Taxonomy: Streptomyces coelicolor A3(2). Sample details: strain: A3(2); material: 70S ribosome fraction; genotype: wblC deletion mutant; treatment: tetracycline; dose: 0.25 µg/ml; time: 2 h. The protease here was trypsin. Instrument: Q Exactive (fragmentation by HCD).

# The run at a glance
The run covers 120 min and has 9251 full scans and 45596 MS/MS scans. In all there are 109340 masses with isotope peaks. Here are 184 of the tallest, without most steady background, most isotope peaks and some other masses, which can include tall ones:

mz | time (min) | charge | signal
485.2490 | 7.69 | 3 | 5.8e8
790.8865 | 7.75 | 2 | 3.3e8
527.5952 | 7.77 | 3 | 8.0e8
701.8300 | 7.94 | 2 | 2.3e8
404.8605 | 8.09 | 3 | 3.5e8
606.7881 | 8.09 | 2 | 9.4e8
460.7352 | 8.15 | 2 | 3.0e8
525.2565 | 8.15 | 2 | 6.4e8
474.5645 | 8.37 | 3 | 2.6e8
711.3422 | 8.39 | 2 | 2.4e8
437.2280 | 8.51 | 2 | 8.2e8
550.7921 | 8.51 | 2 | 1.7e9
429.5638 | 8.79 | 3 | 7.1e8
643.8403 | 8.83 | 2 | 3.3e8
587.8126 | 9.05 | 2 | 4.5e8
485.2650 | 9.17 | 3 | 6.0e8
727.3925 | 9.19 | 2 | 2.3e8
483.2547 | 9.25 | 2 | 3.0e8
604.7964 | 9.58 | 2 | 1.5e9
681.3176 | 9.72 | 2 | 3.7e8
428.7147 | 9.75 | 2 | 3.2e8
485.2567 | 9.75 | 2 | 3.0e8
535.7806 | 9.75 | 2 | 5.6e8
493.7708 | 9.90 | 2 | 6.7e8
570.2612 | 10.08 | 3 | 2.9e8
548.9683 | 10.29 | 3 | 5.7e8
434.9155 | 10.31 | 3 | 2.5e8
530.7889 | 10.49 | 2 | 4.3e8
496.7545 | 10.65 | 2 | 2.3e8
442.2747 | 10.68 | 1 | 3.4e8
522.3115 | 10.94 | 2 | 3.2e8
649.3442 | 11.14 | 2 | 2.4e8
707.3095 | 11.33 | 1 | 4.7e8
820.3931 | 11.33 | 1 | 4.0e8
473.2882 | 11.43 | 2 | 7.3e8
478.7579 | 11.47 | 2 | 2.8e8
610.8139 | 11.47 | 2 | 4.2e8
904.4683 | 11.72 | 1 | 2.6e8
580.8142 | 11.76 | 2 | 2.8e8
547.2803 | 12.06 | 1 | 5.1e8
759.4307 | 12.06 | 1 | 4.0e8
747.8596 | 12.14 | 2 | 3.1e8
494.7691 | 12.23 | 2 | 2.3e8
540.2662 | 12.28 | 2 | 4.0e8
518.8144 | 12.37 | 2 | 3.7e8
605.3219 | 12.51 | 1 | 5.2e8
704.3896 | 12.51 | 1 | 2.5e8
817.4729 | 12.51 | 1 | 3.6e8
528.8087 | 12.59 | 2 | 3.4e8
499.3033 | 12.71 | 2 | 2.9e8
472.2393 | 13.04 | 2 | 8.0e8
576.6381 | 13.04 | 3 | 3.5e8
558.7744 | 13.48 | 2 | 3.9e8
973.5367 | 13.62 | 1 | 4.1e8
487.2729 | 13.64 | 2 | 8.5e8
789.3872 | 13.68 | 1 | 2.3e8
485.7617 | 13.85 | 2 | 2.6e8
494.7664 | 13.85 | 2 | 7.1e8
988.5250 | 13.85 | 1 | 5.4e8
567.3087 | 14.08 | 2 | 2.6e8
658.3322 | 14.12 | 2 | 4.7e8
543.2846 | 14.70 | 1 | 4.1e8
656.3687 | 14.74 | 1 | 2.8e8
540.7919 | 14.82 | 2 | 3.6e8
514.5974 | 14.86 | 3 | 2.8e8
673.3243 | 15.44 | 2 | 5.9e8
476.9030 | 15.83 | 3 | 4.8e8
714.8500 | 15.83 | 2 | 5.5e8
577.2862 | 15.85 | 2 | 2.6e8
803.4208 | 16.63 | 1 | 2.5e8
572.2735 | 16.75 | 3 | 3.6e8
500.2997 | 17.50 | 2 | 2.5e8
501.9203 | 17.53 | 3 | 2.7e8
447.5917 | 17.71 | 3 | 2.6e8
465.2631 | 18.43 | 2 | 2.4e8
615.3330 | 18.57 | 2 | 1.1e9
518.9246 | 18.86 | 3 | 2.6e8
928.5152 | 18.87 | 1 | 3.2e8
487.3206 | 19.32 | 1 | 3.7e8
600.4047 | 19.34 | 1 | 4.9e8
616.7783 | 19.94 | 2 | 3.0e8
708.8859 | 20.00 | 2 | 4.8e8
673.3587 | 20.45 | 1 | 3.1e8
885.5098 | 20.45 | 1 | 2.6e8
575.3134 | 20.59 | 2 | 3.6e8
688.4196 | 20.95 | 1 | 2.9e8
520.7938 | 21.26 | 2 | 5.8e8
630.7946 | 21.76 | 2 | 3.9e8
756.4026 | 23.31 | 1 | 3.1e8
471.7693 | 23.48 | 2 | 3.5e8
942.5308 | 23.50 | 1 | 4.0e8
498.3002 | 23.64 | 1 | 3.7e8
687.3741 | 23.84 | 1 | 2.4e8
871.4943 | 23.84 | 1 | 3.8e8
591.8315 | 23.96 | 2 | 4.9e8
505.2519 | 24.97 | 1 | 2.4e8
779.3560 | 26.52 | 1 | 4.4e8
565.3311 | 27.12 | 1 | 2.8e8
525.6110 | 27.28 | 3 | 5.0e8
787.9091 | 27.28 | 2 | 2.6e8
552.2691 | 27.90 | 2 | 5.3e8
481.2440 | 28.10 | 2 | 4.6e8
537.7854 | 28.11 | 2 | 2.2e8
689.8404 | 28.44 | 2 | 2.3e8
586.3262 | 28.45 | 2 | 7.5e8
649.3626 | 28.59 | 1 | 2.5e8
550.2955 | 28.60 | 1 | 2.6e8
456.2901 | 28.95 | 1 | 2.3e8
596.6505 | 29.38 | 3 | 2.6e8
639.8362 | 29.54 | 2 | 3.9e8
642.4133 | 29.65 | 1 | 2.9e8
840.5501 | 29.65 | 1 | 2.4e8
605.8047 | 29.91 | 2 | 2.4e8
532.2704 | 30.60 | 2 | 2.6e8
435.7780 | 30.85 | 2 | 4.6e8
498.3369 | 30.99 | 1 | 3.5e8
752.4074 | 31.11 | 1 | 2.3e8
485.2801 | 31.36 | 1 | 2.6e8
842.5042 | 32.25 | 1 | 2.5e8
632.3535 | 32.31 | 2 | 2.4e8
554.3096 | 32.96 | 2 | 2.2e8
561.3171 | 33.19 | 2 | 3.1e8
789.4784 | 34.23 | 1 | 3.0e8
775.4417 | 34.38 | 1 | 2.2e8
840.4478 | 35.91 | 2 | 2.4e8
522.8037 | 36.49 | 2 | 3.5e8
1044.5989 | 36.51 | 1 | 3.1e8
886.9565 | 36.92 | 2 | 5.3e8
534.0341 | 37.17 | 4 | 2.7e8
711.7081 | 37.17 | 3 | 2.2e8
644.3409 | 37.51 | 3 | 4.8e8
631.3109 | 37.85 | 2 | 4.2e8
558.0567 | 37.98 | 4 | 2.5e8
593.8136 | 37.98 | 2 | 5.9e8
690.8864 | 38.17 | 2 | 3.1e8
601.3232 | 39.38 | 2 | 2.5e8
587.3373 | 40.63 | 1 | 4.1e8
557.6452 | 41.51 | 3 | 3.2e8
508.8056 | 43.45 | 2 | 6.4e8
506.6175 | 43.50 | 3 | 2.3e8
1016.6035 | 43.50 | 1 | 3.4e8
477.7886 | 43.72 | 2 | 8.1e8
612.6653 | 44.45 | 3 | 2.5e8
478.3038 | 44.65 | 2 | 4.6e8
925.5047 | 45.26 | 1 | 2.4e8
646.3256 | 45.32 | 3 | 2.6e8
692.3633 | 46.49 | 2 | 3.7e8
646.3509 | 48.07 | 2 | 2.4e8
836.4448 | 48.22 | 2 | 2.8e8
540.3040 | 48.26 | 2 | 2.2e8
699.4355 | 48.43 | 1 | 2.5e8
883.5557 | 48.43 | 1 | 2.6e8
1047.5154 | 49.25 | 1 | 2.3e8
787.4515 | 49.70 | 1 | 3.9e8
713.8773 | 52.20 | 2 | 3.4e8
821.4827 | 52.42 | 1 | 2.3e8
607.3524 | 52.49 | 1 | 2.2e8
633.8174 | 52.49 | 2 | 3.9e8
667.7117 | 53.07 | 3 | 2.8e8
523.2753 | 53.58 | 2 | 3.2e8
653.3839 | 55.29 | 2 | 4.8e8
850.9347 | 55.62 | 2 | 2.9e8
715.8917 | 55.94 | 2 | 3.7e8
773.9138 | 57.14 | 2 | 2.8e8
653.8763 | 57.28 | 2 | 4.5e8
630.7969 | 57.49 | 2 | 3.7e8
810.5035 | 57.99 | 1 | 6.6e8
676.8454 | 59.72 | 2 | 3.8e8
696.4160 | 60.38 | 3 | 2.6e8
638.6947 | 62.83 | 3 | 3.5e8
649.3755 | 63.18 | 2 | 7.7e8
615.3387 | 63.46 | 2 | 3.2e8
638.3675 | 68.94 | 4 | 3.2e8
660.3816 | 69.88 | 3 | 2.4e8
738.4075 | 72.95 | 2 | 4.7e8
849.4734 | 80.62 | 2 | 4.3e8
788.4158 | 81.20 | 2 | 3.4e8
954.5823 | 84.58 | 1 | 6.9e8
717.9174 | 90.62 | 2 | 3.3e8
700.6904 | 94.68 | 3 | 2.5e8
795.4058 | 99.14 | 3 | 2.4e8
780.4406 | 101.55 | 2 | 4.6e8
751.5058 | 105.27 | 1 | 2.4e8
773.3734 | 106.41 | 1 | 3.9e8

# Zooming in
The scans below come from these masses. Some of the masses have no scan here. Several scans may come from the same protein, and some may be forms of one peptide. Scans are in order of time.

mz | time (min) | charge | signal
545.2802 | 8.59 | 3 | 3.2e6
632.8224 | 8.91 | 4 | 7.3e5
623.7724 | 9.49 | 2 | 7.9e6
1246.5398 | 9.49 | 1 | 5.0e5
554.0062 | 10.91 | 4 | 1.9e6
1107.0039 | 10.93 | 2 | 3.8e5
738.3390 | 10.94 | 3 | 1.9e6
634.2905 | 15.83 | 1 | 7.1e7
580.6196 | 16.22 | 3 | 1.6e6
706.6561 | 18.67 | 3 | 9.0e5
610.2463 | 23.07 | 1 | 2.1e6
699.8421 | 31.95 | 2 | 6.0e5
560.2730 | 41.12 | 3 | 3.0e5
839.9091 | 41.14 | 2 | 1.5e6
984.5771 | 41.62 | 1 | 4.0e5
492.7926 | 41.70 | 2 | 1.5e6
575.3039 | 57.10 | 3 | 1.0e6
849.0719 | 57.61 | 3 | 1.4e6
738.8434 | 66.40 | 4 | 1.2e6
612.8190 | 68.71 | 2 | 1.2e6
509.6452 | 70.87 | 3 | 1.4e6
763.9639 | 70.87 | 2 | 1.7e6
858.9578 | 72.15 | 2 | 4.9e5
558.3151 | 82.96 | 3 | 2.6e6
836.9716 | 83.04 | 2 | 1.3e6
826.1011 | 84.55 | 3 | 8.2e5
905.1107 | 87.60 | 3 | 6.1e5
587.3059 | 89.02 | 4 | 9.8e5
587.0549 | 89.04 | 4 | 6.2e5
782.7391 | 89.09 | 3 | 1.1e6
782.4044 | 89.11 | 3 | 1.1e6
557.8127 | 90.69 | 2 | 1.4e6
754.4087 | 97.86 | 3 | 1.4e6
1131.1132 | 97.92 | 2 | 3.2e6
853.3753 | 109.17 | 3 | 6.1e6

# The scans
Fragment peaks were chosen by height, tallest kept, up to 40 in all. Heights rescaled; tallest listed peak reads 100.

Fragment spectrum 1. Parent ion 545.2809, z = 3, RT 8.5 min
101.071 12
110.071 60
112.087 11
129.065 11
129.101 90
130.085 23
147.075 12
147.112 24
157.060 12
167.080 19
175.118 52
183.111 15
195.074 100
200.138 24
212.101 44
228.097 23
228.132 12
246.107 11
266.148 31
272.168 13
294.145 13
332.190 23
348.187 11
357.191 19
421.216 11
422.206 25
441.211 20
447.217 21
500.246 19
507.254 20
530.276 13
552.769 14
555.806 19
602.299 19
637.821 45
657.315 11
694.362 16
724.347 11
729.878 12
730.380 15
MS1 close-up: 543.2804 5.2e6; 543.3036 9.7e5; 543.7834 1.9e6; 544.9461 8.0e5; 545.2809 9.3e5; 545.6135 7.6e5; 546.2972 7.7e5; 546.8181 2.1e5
Suggested sequence: SSAIAVKGDREQTDR isolated at M+1
Confidence in the match: 0.90
What each peak is:
101.071: Imm-Q
112.087: Imm-R-NH3
147.075: a2
157.060: b2-H2O
175.118: y1
228.097: b3-H2O
246.107: b3
552.769: y9++
602.299: y10++
637.821: y11++
694.362: y12++
729.878: y13++
730.380: y13++ iso1

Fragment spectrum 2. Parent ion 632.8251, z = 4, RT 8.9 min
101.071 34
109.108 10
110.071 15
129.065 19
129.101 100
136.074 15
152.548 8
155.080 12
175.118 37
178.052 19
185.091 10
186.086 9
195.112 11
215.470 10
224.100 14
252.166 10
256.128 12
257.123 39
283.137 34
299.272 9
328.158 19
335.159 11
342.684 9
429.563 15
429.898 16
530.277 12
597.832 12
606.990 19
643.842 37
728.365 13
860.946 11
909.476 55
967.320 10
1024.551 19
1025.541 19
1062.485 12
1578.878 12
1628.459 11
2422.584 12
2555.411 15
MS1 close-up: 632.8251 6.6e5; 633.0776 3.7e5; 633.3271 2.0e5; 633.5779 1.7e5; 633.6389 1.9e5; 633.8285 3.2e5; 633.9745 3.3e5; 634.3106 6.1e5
Suggested sequence: AGQAAGPSAPGQQSPAKPAKGSTGPGPR
Confidence in the match: 0.90
What each peak is:
101.071: a2
129.065: b2
175.118: y1
256.128: int(PSA)
257.123: b3
283.137: int(PGQ)
328.158: b4
728.365: y8
860.946: y18++
909.476: y19++
1024.551: y11

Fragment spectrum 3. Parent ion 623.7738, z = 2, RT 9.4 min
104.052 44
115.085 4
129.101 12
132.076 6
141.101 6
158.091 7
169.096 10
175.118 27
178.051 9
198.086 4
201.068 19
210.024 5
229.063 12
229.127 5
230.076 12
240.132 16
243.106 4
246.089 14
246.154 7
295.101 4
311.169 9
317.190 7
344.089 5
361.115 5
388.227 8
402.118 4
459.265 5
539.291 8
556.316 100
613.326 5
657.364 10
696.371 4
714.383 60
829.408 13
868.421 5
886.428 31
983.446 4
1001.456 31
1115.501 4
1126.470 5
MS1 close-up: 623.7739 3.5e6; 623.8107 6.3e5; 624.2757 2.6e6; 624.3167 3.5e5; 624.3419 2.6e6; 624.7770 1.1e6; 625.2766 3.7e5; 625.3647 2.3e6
Suggested sequence: MNDGDGTPAAAAR
Confidence in the match: 0.99
What each peak is:
104.052: Imm-M
141.101: int(PA-CO)
158.091: y1-NH3
169.096: int(PA)
175.118: y1
229.063: b2-NH3
229.127: y2-NH3
230.076: int(ND)
240.132: int(PAA)
246.089: b2
246.154: y2
311.169: int(PAAA)
317.190: y3
344.089: b3-NH3
361.115: b3
388.227: y4
459.265: y5
539.291: y6-NH3
556.316: y6
657.364: y7
696.371: y8-H2O
714.383: y8
829.408: y9
868.421: y10-H2O
886.428: y10
983.446: y11-H2O
1001.456: y11
1115.501: y12

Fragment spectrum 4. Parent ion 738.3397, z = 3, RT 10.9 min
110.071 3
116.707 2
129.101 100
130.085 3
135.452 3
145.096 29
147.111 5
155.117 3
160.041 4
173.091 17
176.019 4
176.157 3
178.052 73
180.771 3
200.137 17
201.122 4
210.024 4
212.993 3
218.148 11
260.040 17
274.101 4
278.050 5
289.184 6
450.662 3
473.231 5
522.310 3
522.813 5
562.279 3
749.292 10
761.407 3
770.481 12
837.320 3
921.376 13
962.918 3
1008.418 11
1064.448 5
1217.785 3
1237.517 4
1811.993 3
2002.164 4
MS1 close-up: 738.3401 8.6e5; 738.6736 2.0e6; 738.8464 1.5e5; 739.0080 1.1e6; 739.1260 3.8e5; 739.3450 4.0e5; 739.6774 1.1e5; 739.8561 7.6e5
Suggested sequence: TASSDRSTDSLDESAKASDAKA
Confidence in the match: 0.90
What each peak is:
145.096: y3++
173.091: b2
200.137: y2-H2O
201.122: y2-NH3
218.148: y2
274.101: int(ASD)
289.184: y3
473.231: y5-H2O
562.279: y6
761.407: y8
921.376: b9
962.918: b19++
1008.418: b10

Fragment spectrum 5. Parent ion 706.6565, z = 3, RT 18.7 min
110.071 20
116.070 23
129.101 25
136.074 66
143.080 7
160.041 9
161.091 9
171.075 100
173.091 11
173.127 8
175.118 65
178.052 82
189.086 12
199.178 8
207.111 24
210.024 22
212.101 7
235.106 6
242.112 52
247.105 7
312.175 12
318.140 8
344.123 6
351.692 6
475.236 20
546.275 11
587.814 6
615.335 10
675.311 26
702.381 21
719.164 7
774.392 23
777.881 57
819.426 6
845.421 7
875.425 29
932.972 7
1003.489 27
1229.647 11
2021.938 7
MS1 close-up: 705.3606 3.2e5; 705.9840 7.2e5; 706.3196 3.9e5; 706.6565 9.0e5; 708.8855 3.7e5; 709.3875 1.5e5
Suggested sequence: STAYTATDNSTQTVEAYHR isolated at M+2
Confidence in the match: 0.98
What each peak is:
110.071: Imm-H
136.074: Imm-Y
161.091: a2
171.075: b2-H2O
173.091: int(TA)
175.118: y1
189.086: b2
207.111: int(AY-CO)
235.106: int(AY)
242.112: b3-H2O
312.175: y2
475.236: y3
546.275: y4
675.311: y5
774.392: y6
875.425: y7
1003.489: y8

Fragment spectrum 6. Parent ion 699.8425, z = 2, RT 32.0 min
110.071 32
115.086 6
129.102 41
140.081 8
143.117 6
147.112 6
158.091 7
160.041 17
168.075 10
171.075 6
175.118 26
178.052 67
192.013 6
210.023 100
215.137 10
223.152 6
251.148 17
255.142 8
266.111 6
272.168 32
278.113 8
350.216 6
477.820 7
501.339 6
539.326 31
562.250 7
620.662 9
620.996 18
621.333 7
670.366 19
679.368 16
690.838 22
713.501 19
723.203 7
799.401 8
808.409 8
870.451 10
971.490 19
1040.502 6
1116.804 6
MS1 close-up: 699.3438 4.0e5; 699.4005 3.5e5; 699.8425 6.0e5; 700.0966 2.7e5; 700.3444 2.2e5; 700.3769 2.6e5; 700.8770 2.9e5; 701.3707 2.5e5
Suggested sequence: QGPGSTAEMPAVPR isolated at M+1
Confidence in the match: 0.99
What each peak is:
158.091: a2
168.075: b2-H2O
175.118: y1
255.142: a3
266.111: b3-NH3
272.168: y2
539.326: y5
670.366: y6
799.401: y7
870.451: y8
971.490: y9
1040.502: y10-H2O

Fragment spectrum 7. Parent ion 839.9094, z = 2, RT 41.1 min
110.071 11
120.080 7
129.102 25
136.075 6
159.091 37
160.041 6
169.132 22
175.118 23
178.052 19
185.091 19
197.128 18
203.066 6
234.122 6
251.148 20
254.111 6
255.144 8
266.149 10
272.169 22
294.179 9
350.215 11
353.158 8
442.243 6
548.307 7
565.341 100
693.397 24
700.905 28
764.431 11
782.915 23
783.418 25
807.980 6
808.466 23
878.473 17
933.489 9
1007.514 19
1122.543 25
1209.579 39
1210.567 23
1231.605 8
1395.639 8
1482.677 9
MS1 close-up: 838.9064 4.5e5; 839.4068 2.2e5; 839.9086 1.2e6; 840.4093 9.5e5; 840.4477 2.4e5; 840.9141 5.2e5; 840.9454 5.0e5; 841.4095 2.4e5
Suggested sequence: VPSWSDENAQPPVPR
Confidence in the match: 0.99
What each peak is:
159.091: Imm-W
169.132: a2
175.118: y1
185.091: int(PS)
197.128: b2
203.066: int(SD)
255.144: y2-NH3
266.149: b3-H2O
272.169: y2
294.179: int(PPV)
548.307: y5-NH3
565.341: y5
693.397: y6
764.431: y7
878.473: y8
1007.514: y9
1122.543: y10
1209.579: y11
1395.639: y12
1482.677: y13

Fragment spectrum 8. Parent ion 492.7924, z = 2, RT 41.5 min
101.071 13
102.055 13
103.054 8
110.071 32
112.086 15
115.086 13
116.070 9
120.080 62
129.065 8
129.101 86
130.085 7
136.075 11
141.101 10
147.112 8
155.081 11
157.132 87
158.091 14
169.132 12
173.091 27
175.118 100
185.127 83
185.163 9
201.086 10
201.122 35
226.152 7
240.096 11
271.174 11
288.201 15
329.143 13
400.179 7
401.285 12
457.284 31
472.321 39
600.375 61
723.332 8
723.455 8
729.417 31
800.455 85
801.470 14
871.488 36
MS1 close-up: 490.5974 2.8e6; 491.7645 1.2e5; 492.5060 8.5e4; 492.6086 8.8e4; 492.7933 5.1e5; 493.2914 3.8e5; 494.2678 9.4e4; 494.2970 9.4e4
Suggested sequence: LAAEQALLR
Confidence in the match: 0.99
What each peak is:
101.071: Imm-Q
102.055: Imm-E
112.086: Imm-R-NH3
157.132: a2
158.091: y1-NH3
173.091: int(AE-CO)
175.118: y1
185.127: b2
201.086: int(AE)
271.174: y2-NH3
288.201: y2
329.143: int(AEQ)
400.179: int(AAEQ)
401.285: y3
472.321: y4
600.375: y5
729.417: y6
800.455: y7
871.488: y8

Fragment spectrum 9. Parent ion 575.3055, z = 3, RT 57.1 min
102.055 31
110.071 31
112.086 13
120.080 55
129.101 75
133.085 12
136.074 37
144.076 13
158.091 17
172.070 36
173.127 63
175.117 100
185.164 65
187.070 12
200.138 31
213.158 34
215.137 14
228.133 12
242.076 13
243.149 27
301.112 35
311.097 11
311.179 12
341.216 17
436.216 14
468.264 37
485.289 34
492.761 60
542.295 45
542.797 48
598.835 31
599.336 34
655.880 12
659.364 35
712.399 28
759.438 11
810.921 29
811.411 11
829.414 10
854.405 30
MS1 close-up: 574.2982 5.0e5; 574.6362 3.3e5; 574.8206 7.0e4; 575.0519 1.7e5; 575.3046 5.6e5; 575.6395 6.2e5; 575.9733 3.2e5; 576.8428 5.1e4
Suggested sequence: NGENLLVLAGEEPGRR
Confidence in the match: 0.99
What each peak is:
102.055: Imm-E
112.086: Imm-R-NH3
144.076: a2
158.091: y1-NH3
172.070: b2
175.117: y1
185.164: int(LV-CO)
187.070: int(GE)
200.138: int(NL-CO)
213.158: int(LV)
228.133: int(NL)
243.149: y4++
301.112: b3
311.179: int(PGR)
341.216: int(NLL)
436.216: y8++
468.264: y4-NH3
485.289: y4
492.761: y9++
542.295: y10++
542.797: y10++ iso1
598.835: y11++
599.336: y11++ iso1
712.399: y13++
854.405: y8-NH3

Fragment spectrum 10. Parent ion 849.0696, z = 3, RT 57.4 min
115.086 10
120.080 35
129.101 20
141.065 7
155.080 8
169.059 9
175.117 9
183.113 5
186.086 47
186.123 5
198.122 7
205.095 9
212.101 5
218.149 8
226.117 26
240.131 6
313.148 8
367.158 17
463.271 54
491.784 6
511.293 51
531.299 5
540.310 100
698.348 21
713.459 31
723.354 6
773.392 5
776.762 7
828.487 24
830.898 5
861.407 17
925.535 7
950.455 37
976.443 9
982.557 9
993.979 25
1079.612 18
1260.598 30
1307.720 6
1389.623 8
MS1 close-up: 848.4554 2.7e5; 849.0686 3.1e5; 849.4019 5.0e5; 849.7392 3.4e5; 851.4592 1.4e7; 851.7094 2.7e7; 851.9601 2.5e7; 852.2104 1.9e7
Suggested sequence: FGEPQSPAATAEFARPDFDAPAPR
Confidence in the match: 0.90
What each peak is:
120.080: Imm-F
175.117: y1
205.095: b2
240.131: int(PAA)
313.148: int(PQS)
511.293: y5
773.392: y7
830.898: y15++
950.455: y18++
993.979: y19++

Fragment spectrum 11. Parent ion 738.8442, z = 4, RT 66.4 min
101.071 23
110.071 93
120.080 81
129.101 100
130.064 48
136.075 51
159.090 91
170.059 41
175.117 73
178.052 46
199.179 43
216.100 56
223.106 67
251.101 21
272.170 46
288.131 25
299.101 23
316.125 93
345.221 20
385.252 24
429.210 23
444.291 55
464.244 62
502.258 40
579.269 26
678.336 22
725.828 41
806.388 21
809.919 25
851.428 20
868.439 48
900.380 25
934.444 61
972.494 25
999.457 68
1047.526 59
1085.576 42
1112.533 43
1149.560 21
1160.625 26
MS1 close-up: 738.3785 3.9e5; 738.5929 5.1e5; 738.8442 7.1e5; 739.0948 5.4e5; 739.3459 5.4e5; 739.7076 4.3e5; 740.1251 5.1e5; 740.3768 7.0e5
Suggested sequence: WGLEHGYGVLIEM(+15.99)DADGSHQPEELPR isolated at M+1
Confidence in the match: 0.90
What each peak is:
101.071: Imm-Q
110.071: Imm-H
136.075: Imm-Y
159.090: Imm-W
175.117: y1
272.170: y2
385.252: y3
725.828: y13++
851.428: y7-NH3
868.439: y7
900.380: b8
999.457: b9
1112.533: b10
1149.560: y10

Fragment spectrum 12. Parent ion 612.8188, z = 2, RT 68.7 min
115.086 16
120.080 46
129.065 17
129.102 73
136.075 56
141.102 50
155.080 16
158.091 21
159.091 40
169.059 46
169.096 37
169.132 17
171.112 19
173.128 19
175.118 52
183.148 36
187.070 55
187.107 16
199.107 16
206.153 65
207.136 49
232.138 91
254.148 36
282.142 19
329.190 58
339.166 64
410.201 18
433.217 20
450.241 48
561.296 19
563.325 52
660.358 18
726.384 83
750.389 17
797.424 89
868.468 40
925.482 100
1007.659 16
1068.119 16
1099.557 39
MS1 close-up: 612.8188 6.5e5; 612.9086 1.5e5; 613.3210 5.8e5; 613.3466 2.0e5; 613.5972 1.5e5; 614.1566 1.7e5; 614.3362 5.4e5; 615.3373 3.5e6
Suggested sequence: EGLGAAYLAGFR
Confidence in the match: 0.99
What each peak is:
120.080: Imm-F
129.065: int(GA)
136.075: Imm-Y
158.091: y1-NH3
169.059: b2-H2O
171.112: int(GL)
175.118: y1
187.070: b2
282.142: b3-H2O
339.166: b4-H2O
410.201: b5-H2O
433.217: y4-NH3
450.241: y4
563.325: y5
726.384: y6
797.424: y7
868.468: y8
925.482: y9

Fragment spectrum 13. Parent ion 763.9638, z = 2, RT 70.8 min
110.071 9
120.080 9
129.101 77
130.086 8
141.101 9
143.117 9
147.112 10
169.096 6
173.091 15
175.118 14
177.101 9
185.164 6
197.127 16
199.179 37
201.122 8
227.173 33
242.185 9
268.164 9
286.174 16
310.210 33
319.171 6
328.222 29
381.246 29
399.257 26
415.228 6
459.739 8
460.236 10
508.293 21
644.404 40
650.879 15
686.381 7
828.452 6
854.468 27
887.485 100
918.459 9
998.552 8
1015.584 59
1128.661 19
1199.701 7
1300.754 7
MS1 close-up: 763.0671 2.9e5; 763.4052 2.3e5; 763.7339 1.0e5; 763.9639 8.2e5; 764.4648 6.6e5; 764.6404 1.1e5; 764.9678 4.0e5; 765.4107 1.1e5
Suggested sequence: LLTALKGADLVLGSR
Confidence in the match: 0.99
What each peak is:
173.091: int(TA)
175.118: y1
199.179: a2
227.173: b2
242.185: int(LK)
268.164: int(LTA-H2O)
286.174: int(LTA)
310.210: b3-H2O
319.171: y3
328.222: b3
381.246: b4-H2O
399.257: b4
415.228: y4-NH3
508.293: y10++
644.404: y6
650.879: y13++
887.485: y9
998.552: y10-NH3
1015.584: y10
1128.661: y11
1199.701: y12
1300.754: y13

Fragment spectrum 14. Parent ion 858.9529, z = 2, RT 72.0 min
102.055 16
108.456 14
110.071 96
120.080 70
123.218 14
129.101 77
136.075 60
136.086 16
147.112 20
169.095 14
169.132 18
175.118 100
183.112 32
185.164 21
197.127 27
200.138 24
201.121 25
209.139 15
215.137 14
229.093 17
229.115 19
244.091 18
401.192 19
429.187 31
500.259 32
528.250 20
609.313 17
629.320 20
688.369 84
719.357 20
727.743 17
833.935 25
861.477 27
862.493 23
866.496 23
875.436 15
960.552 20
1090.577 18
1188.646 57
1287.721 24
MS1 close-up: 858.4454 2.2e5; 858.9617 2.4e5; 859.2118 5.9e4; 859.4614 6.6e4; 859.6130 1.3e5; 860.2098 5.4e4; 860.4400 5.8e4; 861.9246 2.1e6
Suggested sequence: AGYHVVEVPITFVER isolated at M+1
Confidence in the match: 0.70
Other candidates: none of these, probability 0.30
What each peak is:
102.055: Imm-E
110.071: Imm-H
120.080: Imm-F
136.075: Imm-Y
169.132: int(VP-CO)
175.118: y1
197.127: int(VP)
201.121: int(VE-CO)
215.137: int(IT)
229.115: int(VE)
401.192: a4
429.187: b4
500.259: a5
528.250: b5
609.313: b6-H2O
861.477: y7
960.552: y8
1188.646: y10
1287.721: y11

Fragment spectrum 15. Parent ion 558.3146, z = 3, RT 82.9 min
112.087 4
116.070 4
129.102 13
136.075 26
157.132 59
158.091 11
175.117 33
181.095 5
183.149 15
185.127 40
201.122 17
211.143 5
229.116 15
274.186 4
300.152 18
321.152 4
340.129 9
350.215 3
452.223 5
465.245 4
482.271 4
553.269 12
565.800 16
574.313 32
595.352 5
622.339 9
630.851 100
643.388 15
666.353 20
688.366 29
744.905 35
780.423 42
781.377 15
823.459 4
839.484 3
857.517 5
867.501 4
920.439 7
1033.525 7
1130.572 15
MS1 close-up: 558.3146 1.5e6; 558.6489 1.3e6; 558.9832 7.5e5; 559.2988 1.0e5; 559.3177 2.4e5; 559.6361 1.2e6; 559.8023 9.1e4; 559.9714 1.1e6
Suggested sequence: IALDLPLRDITGGYR
Confidence in the match: 0.99
What each peak is:
112.087: Imm-R-NH3
136.075: Imm-Y
157.132: a2
158.091: y1-NH3
175.117: y1
183.149: int(LP-CO)
185.127: b2
201.122: int(LD-CO)
211.143: int(LP)
229.116: int(LD)
300.152: int(ALD)
321.152: y2-NH3
452.223: y4
482.271: int(PLRD)
553.269: y5
565.800: y10-NH3++
574.313: y10++
595.352: int(PLRDI)
622.339: y11-NH3++
630.851: y11++
666.353: y6
688.366: y12++
744.905: y13++
780.423: y14++
781.377: y7
1033.525: y9-NH3

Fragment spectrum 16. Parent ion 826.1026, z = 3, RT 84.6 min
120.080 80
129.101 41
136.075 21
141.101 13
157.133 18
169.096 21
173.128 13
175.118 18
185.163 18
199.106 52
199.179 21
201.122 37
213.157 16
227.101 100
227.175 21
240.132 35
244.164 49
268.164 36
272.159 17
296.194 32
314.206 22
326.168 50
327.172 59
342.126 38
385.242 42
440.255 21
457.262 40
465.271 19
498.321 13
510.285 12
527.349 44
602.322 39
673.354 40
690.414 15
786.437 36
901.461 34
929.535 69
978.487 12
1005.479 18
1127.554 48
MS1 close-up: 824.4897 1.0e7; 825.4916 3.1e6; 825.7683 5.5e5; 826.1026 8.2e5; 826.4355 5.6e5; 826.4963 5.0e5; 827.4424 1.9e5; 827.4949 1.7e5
Suggested sequence: VLIEIHDTGIGLSPEDLAAINER isolated at M+1
Confidence in the match: 0.90
What each peak is:
175.118: y1
185.163: a2
213.157: b2
602.322: y5
673.354: y6
786.437: y7
901.461: y8
1127.554: y10

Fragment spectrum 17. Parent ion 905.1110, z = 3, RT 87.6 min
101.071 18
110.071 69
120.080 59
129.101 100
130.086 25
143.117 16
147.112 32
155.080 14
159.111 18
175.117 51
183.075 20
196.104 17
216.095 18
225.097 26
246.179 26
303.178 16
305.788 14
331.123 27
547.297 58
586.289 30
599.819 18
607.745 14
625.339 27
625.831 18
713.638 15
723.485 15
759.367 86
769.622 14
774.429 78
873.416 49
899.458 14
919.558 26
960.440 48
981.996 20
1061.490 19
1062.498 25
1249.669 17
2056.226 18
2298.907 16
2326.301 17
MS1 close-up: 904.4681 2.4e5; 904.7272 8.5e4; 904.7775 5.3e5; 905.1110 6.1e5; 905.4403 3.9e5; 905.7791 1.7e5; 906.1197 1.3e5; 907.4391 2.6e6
Suggested sequence: LITHLLDLSQDMAEATSNPDMIQR isolated at M+1
Confidence in the match: 0.90
What each peak is:
101.071: Imm-Q
110.071: Imm-H
175.117: y1
303.178: y2
331.123: int(SQD)
547.297: y4
625.339: b11++
759.367: y6
873.416: y7
919.558: b8
960.440: y8
1061.490: y9
1062.498: y9 iso1
1249.669: b11

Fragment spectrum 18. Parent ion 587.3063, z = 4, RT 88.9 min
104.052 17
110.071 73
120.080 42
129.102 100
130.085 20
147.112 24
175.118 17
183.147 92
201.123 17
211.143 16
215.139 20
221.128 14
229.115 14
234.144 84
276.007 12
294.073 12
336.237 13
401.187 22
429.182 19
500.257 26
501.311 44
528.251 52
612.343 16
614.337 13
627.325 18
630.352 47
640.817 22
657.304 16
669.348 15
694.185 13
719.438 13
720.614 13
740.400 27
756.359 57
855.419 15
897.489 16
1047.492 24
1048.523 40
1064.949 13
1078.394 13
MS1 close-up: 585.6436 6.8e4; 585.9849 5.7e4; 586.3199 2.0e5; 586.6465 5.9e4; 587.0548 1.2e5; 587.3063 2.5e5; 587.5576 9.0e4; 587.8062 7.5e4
Suggested sequence: AGYHVVEVPITFVERELGDSK isolated at M+1
Confidence in the match: 0.90
What each peak is:
110.071: Imm-H
120.080: Imm-F
129.102: y1-H2O
130.085: y1-NH3
147.112: y1
234.144: y2
401.187: a4
429.182: b4
500.257: a5
528.251: b5
627.325: b6
640.817: y11++
756.359: b7
855.419: b8

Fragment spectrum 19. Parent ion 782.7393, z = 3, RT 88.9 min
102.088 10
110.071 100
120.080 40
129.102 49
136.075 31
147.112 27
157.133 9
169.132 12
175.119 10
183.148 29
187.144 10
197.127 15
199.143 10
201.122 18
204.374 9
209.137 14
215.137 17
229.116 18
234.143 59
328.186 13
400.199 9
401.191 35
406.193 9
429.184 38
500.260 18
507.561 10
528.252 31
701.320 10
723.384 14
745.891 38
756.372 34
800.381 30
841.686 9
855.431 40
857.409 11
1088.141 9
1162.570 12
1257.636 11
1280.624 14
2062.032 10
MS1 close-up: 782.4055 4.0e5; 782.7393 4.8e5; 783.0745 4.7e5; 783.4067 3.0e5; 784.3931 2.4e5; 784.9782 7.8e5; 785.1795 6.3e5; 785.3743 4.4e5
Suggested sequence: AGYHVVEVPITFVERELGDSK isolated at M+1
Confidence in the match: 0.90
What each peak is:
110.071: Imm-H
120.080: Imm-F
129.102: y1-H2O
136.075: Imm-Y
147.112: y1
169.132: int(VP-CO)
187.144: int(IT-CO)
197.127: int(VP)
199.143: int(VV)
201.122: int(VE-CO)
215.137: int(IT)
229.116: int(VE)
234.143: y2
328.186: int(VVE)
401.191: a4
406.193: y4
429.184: b4
500.260: a5
528.252: b5
745.891: y13++
756.372: b7
855.431: b8
1162.570: y10-NH3
1280.624: y11

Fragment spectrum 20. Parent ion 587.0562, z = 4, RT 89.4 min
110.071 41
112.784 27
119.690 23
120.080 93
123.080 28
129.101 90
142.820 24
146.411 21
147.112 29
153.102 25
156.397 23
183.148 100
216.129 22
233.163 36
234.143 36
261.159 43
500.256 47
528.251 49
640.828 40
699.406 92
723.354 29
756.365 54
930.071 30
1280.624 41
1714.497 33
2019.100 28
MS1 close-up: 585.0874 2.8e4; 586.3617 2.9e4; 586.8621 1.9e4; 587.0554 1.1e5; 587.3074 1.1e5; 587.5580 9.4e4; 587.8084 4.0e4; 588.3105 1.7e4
Suggested sequence: AGYHVVEVPITFVERELGDSK
Confidence in the match: 0.90
What each peak is:
110.071: Imm-H
120.080: Imm-F
129.101: y1-H2O
147.112: y1
216.129: y2-H2O
234.143: y2
500.256: a5
528.251: b5
640.828: y11++
756.365: b7
1280.624: y11

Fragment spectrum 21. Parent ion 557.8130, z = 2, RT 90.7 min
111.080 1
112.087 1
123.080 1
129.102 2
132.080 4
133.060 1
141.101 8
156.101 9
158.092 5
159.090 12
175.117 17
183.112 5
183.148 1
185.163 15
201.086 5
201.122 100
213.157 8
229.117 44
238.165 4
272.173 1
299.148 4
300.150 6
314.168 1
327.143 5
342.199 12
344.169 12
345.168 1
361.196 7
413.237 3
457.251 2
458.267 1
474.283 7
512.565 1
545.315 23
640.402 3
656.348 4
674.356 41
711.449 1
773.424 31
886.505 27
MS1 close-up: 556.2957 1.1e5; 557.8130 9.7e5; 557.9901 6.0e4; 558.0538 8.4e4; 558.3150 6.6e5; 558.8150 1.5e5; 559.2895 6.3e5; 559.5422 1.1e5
Suggested sequence: DILVEALWR
Confidence in the match: 0.99
What each peak is:
112.087: Imm-R-NH3
158.092: y1-NH3
159.090: Imm-W
175.117: y1
185.163: int(LV-CO)
201.086: int(EA)
201.122: a2
213.157: int(LV)
229.117: b2
314.168: int(EAL)
342.199: b3
344.169: y2-NH3
361.196: y2
413.237: int(LVEA)
457.251: y3-NH3
474.283: y3
545.315: y4
656.348: y5-H2O
674.356: y5
773.424: y6
886.505: y7

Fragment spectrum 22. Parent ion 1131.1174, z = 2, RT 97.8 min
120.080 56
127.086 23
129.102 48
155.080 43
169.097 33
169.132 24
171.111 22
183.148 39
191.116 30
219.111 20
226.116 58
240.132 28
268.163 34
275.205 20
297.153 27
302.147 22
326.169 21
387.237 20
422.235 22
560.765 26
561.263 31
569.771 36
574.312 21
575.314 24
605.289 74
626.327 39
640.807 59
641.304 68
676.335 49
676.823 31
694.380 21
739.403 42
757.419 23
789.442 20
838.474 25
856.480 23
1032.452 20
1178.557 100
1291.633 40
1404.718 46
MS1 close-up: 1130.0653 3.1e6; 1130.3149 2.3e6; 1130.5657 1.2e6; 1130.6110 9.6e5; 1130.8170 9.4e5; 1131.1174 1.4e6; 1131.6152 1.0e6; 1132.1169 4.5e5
Suggested sequence: FGPLGTALVIIPTYNEAENIK isolated at M+1
Confidence in the match: 0.90
What each peak is:
120.080: Imm-F
129.102: y1-H2O
268.163: int(GPL)
302.147: b3
574.312: y5
575.314: y5 iso1
626.327: b7-H2O
739.403: b8-H2O
757.419: b8
838.474: b9-H2O
856.480: b9
1178.557: y10
1291.633: y11
1404.718: y12

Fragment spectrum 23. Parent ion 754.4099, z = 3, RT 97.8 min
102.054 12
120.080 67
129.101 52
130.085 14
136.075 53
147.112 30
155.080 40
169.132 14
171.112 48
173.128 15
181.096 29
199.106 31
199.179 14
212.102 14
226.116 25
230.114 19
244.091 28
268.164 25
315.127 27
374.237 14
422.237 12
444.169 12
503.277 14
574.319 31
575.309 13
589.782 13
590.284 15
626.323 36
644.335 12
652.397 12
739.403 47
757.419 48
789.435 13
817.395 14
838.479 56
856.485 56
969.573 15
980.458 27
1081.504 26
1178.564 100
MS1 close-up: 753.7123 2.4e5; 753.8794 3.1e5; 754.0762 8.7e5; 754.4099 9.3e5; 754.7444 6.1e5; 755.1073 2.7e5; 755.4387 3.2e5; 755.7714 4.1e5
Suggested sequence: FGPLGTALVIIPTYNEAENIK isolated at M+1
Confidence in the match: 0.99
What each peak is:
102.054: Imm-E
120.080: Imm-F
129.101: y1-H2O
130.085: y1-NH3
136.075: Imm-Y
147.112: y1
155.080: int(GP)
171.112: int(LG)
181.096: int(PT-H2O)
199.106: int(PT)
244.091: int(NE)
268.164: int(GPL)
315.127: int(NEA)
374.237: y3
444.169: int(NEAE)
503.277: y4
574.319: y5
589.782: y10++
590.284: y10++ iso1
626.323: b7-H2O
644.335: b7
739.403: b8-H2O
757.419: b8
817.395: y7
838.479: b9-H2O
856.485: b9
969.573: b10
980.458: y8
1081.504: y9
1178.564: y10

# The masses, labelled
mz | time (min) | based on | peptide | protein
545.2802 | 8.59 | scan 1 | SSAIAVKGDREQTDR isolated at M+1 | cvnA1
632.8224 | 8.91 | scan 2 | AGQAAGPSAPGQQSPAKPAKGSTGPGPR | cvnA1
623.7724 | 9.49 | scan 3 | MNDGDGTPAAAAR | Glycosyl transferase (Q9RKY2)
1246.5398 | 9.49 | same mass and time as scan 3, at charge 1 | MNDGDGTPAAAAR | Glycosyl transferase (Q9RKY2)
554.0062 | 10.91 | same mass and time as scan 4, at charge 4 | TASSDRSTDSLDESAKASDAKA | Glycosyl transferase (Q9RKY2)
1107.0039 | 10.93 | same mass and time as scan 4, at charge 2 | TASSDRSTDSLDESAKASDAKA | Glycosyl transferase (Q9RKY2)
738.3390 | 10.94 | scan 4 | TASSDRSTDSLDESAKASDAKA | Glycosyl transferase (Q9RKY2)
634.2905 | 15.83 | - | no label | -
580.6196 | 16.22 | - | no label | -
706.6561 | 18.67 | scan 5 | STAYTATDNSTQTVEAYHR isolated at M+2 | cvnA1
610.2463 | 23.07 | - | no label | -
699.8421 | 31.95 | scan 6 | QGPGSTAEMPAVPR isolated at M+1 | cvnA1
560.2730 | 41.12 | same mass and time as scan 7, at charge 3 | VPSWSDENAQPPVPR | cvnA1
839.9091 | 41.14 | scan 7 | VPSWSDENAQPPVPR | cvnA1
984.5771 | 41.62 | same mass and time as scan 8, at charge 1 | LAAEQALLR | cvnA1
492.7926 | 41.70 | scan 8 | LAAEQALLR | cvnA1
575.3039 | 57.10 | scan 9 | NGENLLVLAGEEPGRR | cvnA1
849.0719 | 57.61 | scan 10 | FGEPQSPAATAEFARPDFDAPAPR | cvnA1
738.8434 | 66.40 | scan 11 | WGLEHGYGVLIEM(+15.99)DADGSHQPEELPR isolated at M+1 | Glycosyl transferase (Q9RKY2)
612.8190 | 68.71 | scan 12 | EGLGAAYLAGFR | Glycosyl transferase (Q9RKY2)
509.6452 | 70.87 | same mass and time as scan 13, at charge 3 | LLTALKGADLVLGSR | Glycosyl transferase (Q9RKY2)
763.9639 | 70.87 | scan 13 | LLTALKGADLVLGSR | Glycosyl transferase (Q9RKY2)
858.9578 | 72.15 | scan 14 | AGYHVVEVPITFVER isolated at M+1 (uncertain) | Glycosyl transferase (Q9RKY2), if the peptide is right
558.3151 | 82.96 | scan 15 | IALDLPLRDITGGYR | Glycosyl transferase (Q9RKY2)
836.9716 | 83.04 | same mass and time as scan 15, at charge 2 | IALDLPLRDITGGYR | Glycosyl transferase (Q9RKY2)
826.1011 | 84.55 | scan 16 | VLIEIHDTGIGLSPEDLAAINER isolated at M+1 | cvnA1
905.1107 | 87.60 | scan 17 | LITHLLDLSQDMAEATSNPDMIQR isolated at M+1 | cvnA1
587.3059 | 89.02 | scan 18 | AGYHVVEVPITFVERELGDSK isolated at M+1 | Glycosyl transferase (Q9RKY2)
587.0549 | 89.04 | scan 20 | AGYHVVEVPITFVERELGDSK | Glycosyl transferase (Q9RKY2)
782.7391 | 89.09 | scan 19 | AGYHVVEVPITFVERELGDSK isolated at M+1 | Glycosyl transferase (Q9RKY2)
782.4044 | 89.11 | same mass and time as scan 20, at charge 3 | AGYHVVEVPITFVERELGDSK | Glycosyl transferase (Q9RKY2)
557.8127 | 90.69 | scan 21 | DILVEALWR | Glycosyl transferase (Q9RKY2)
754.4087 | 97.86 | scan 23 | FGPLGTALVIIPTYNEAENIK isolated at M+1 | Glycosyl transferase (Q9RKY2)
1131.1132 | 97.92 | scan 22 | FGPLGTALVIIPTYNEAENIK isolated at M+1 | Glycosyl transferase (Q9RKY2)
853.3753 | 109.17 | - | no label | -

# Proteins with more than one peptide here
- Scans 1, 2, 5, 6, 7, 8, 9, 10, 16 and 17: 10 peptides of histidine kinase (cvnA1, O86525). These scans cover residues 48-75, 153-167, 210-252, 487-495, 549-564, 639-661, 910-924 and 951-988 of its 1329 residues.
- Scans 3, 4, 11, 12, 13, 15, 18, 19, 20, 21, 22 and 23: 9 peptides of Glycosyl transferase (SCO1423, Q9RKY2). These scans cover residues 1-13, 17-37, 86-138, 165-179, 212-232, 236-244 and 281-302 of its 302 residues. Scan 14 may belong here too.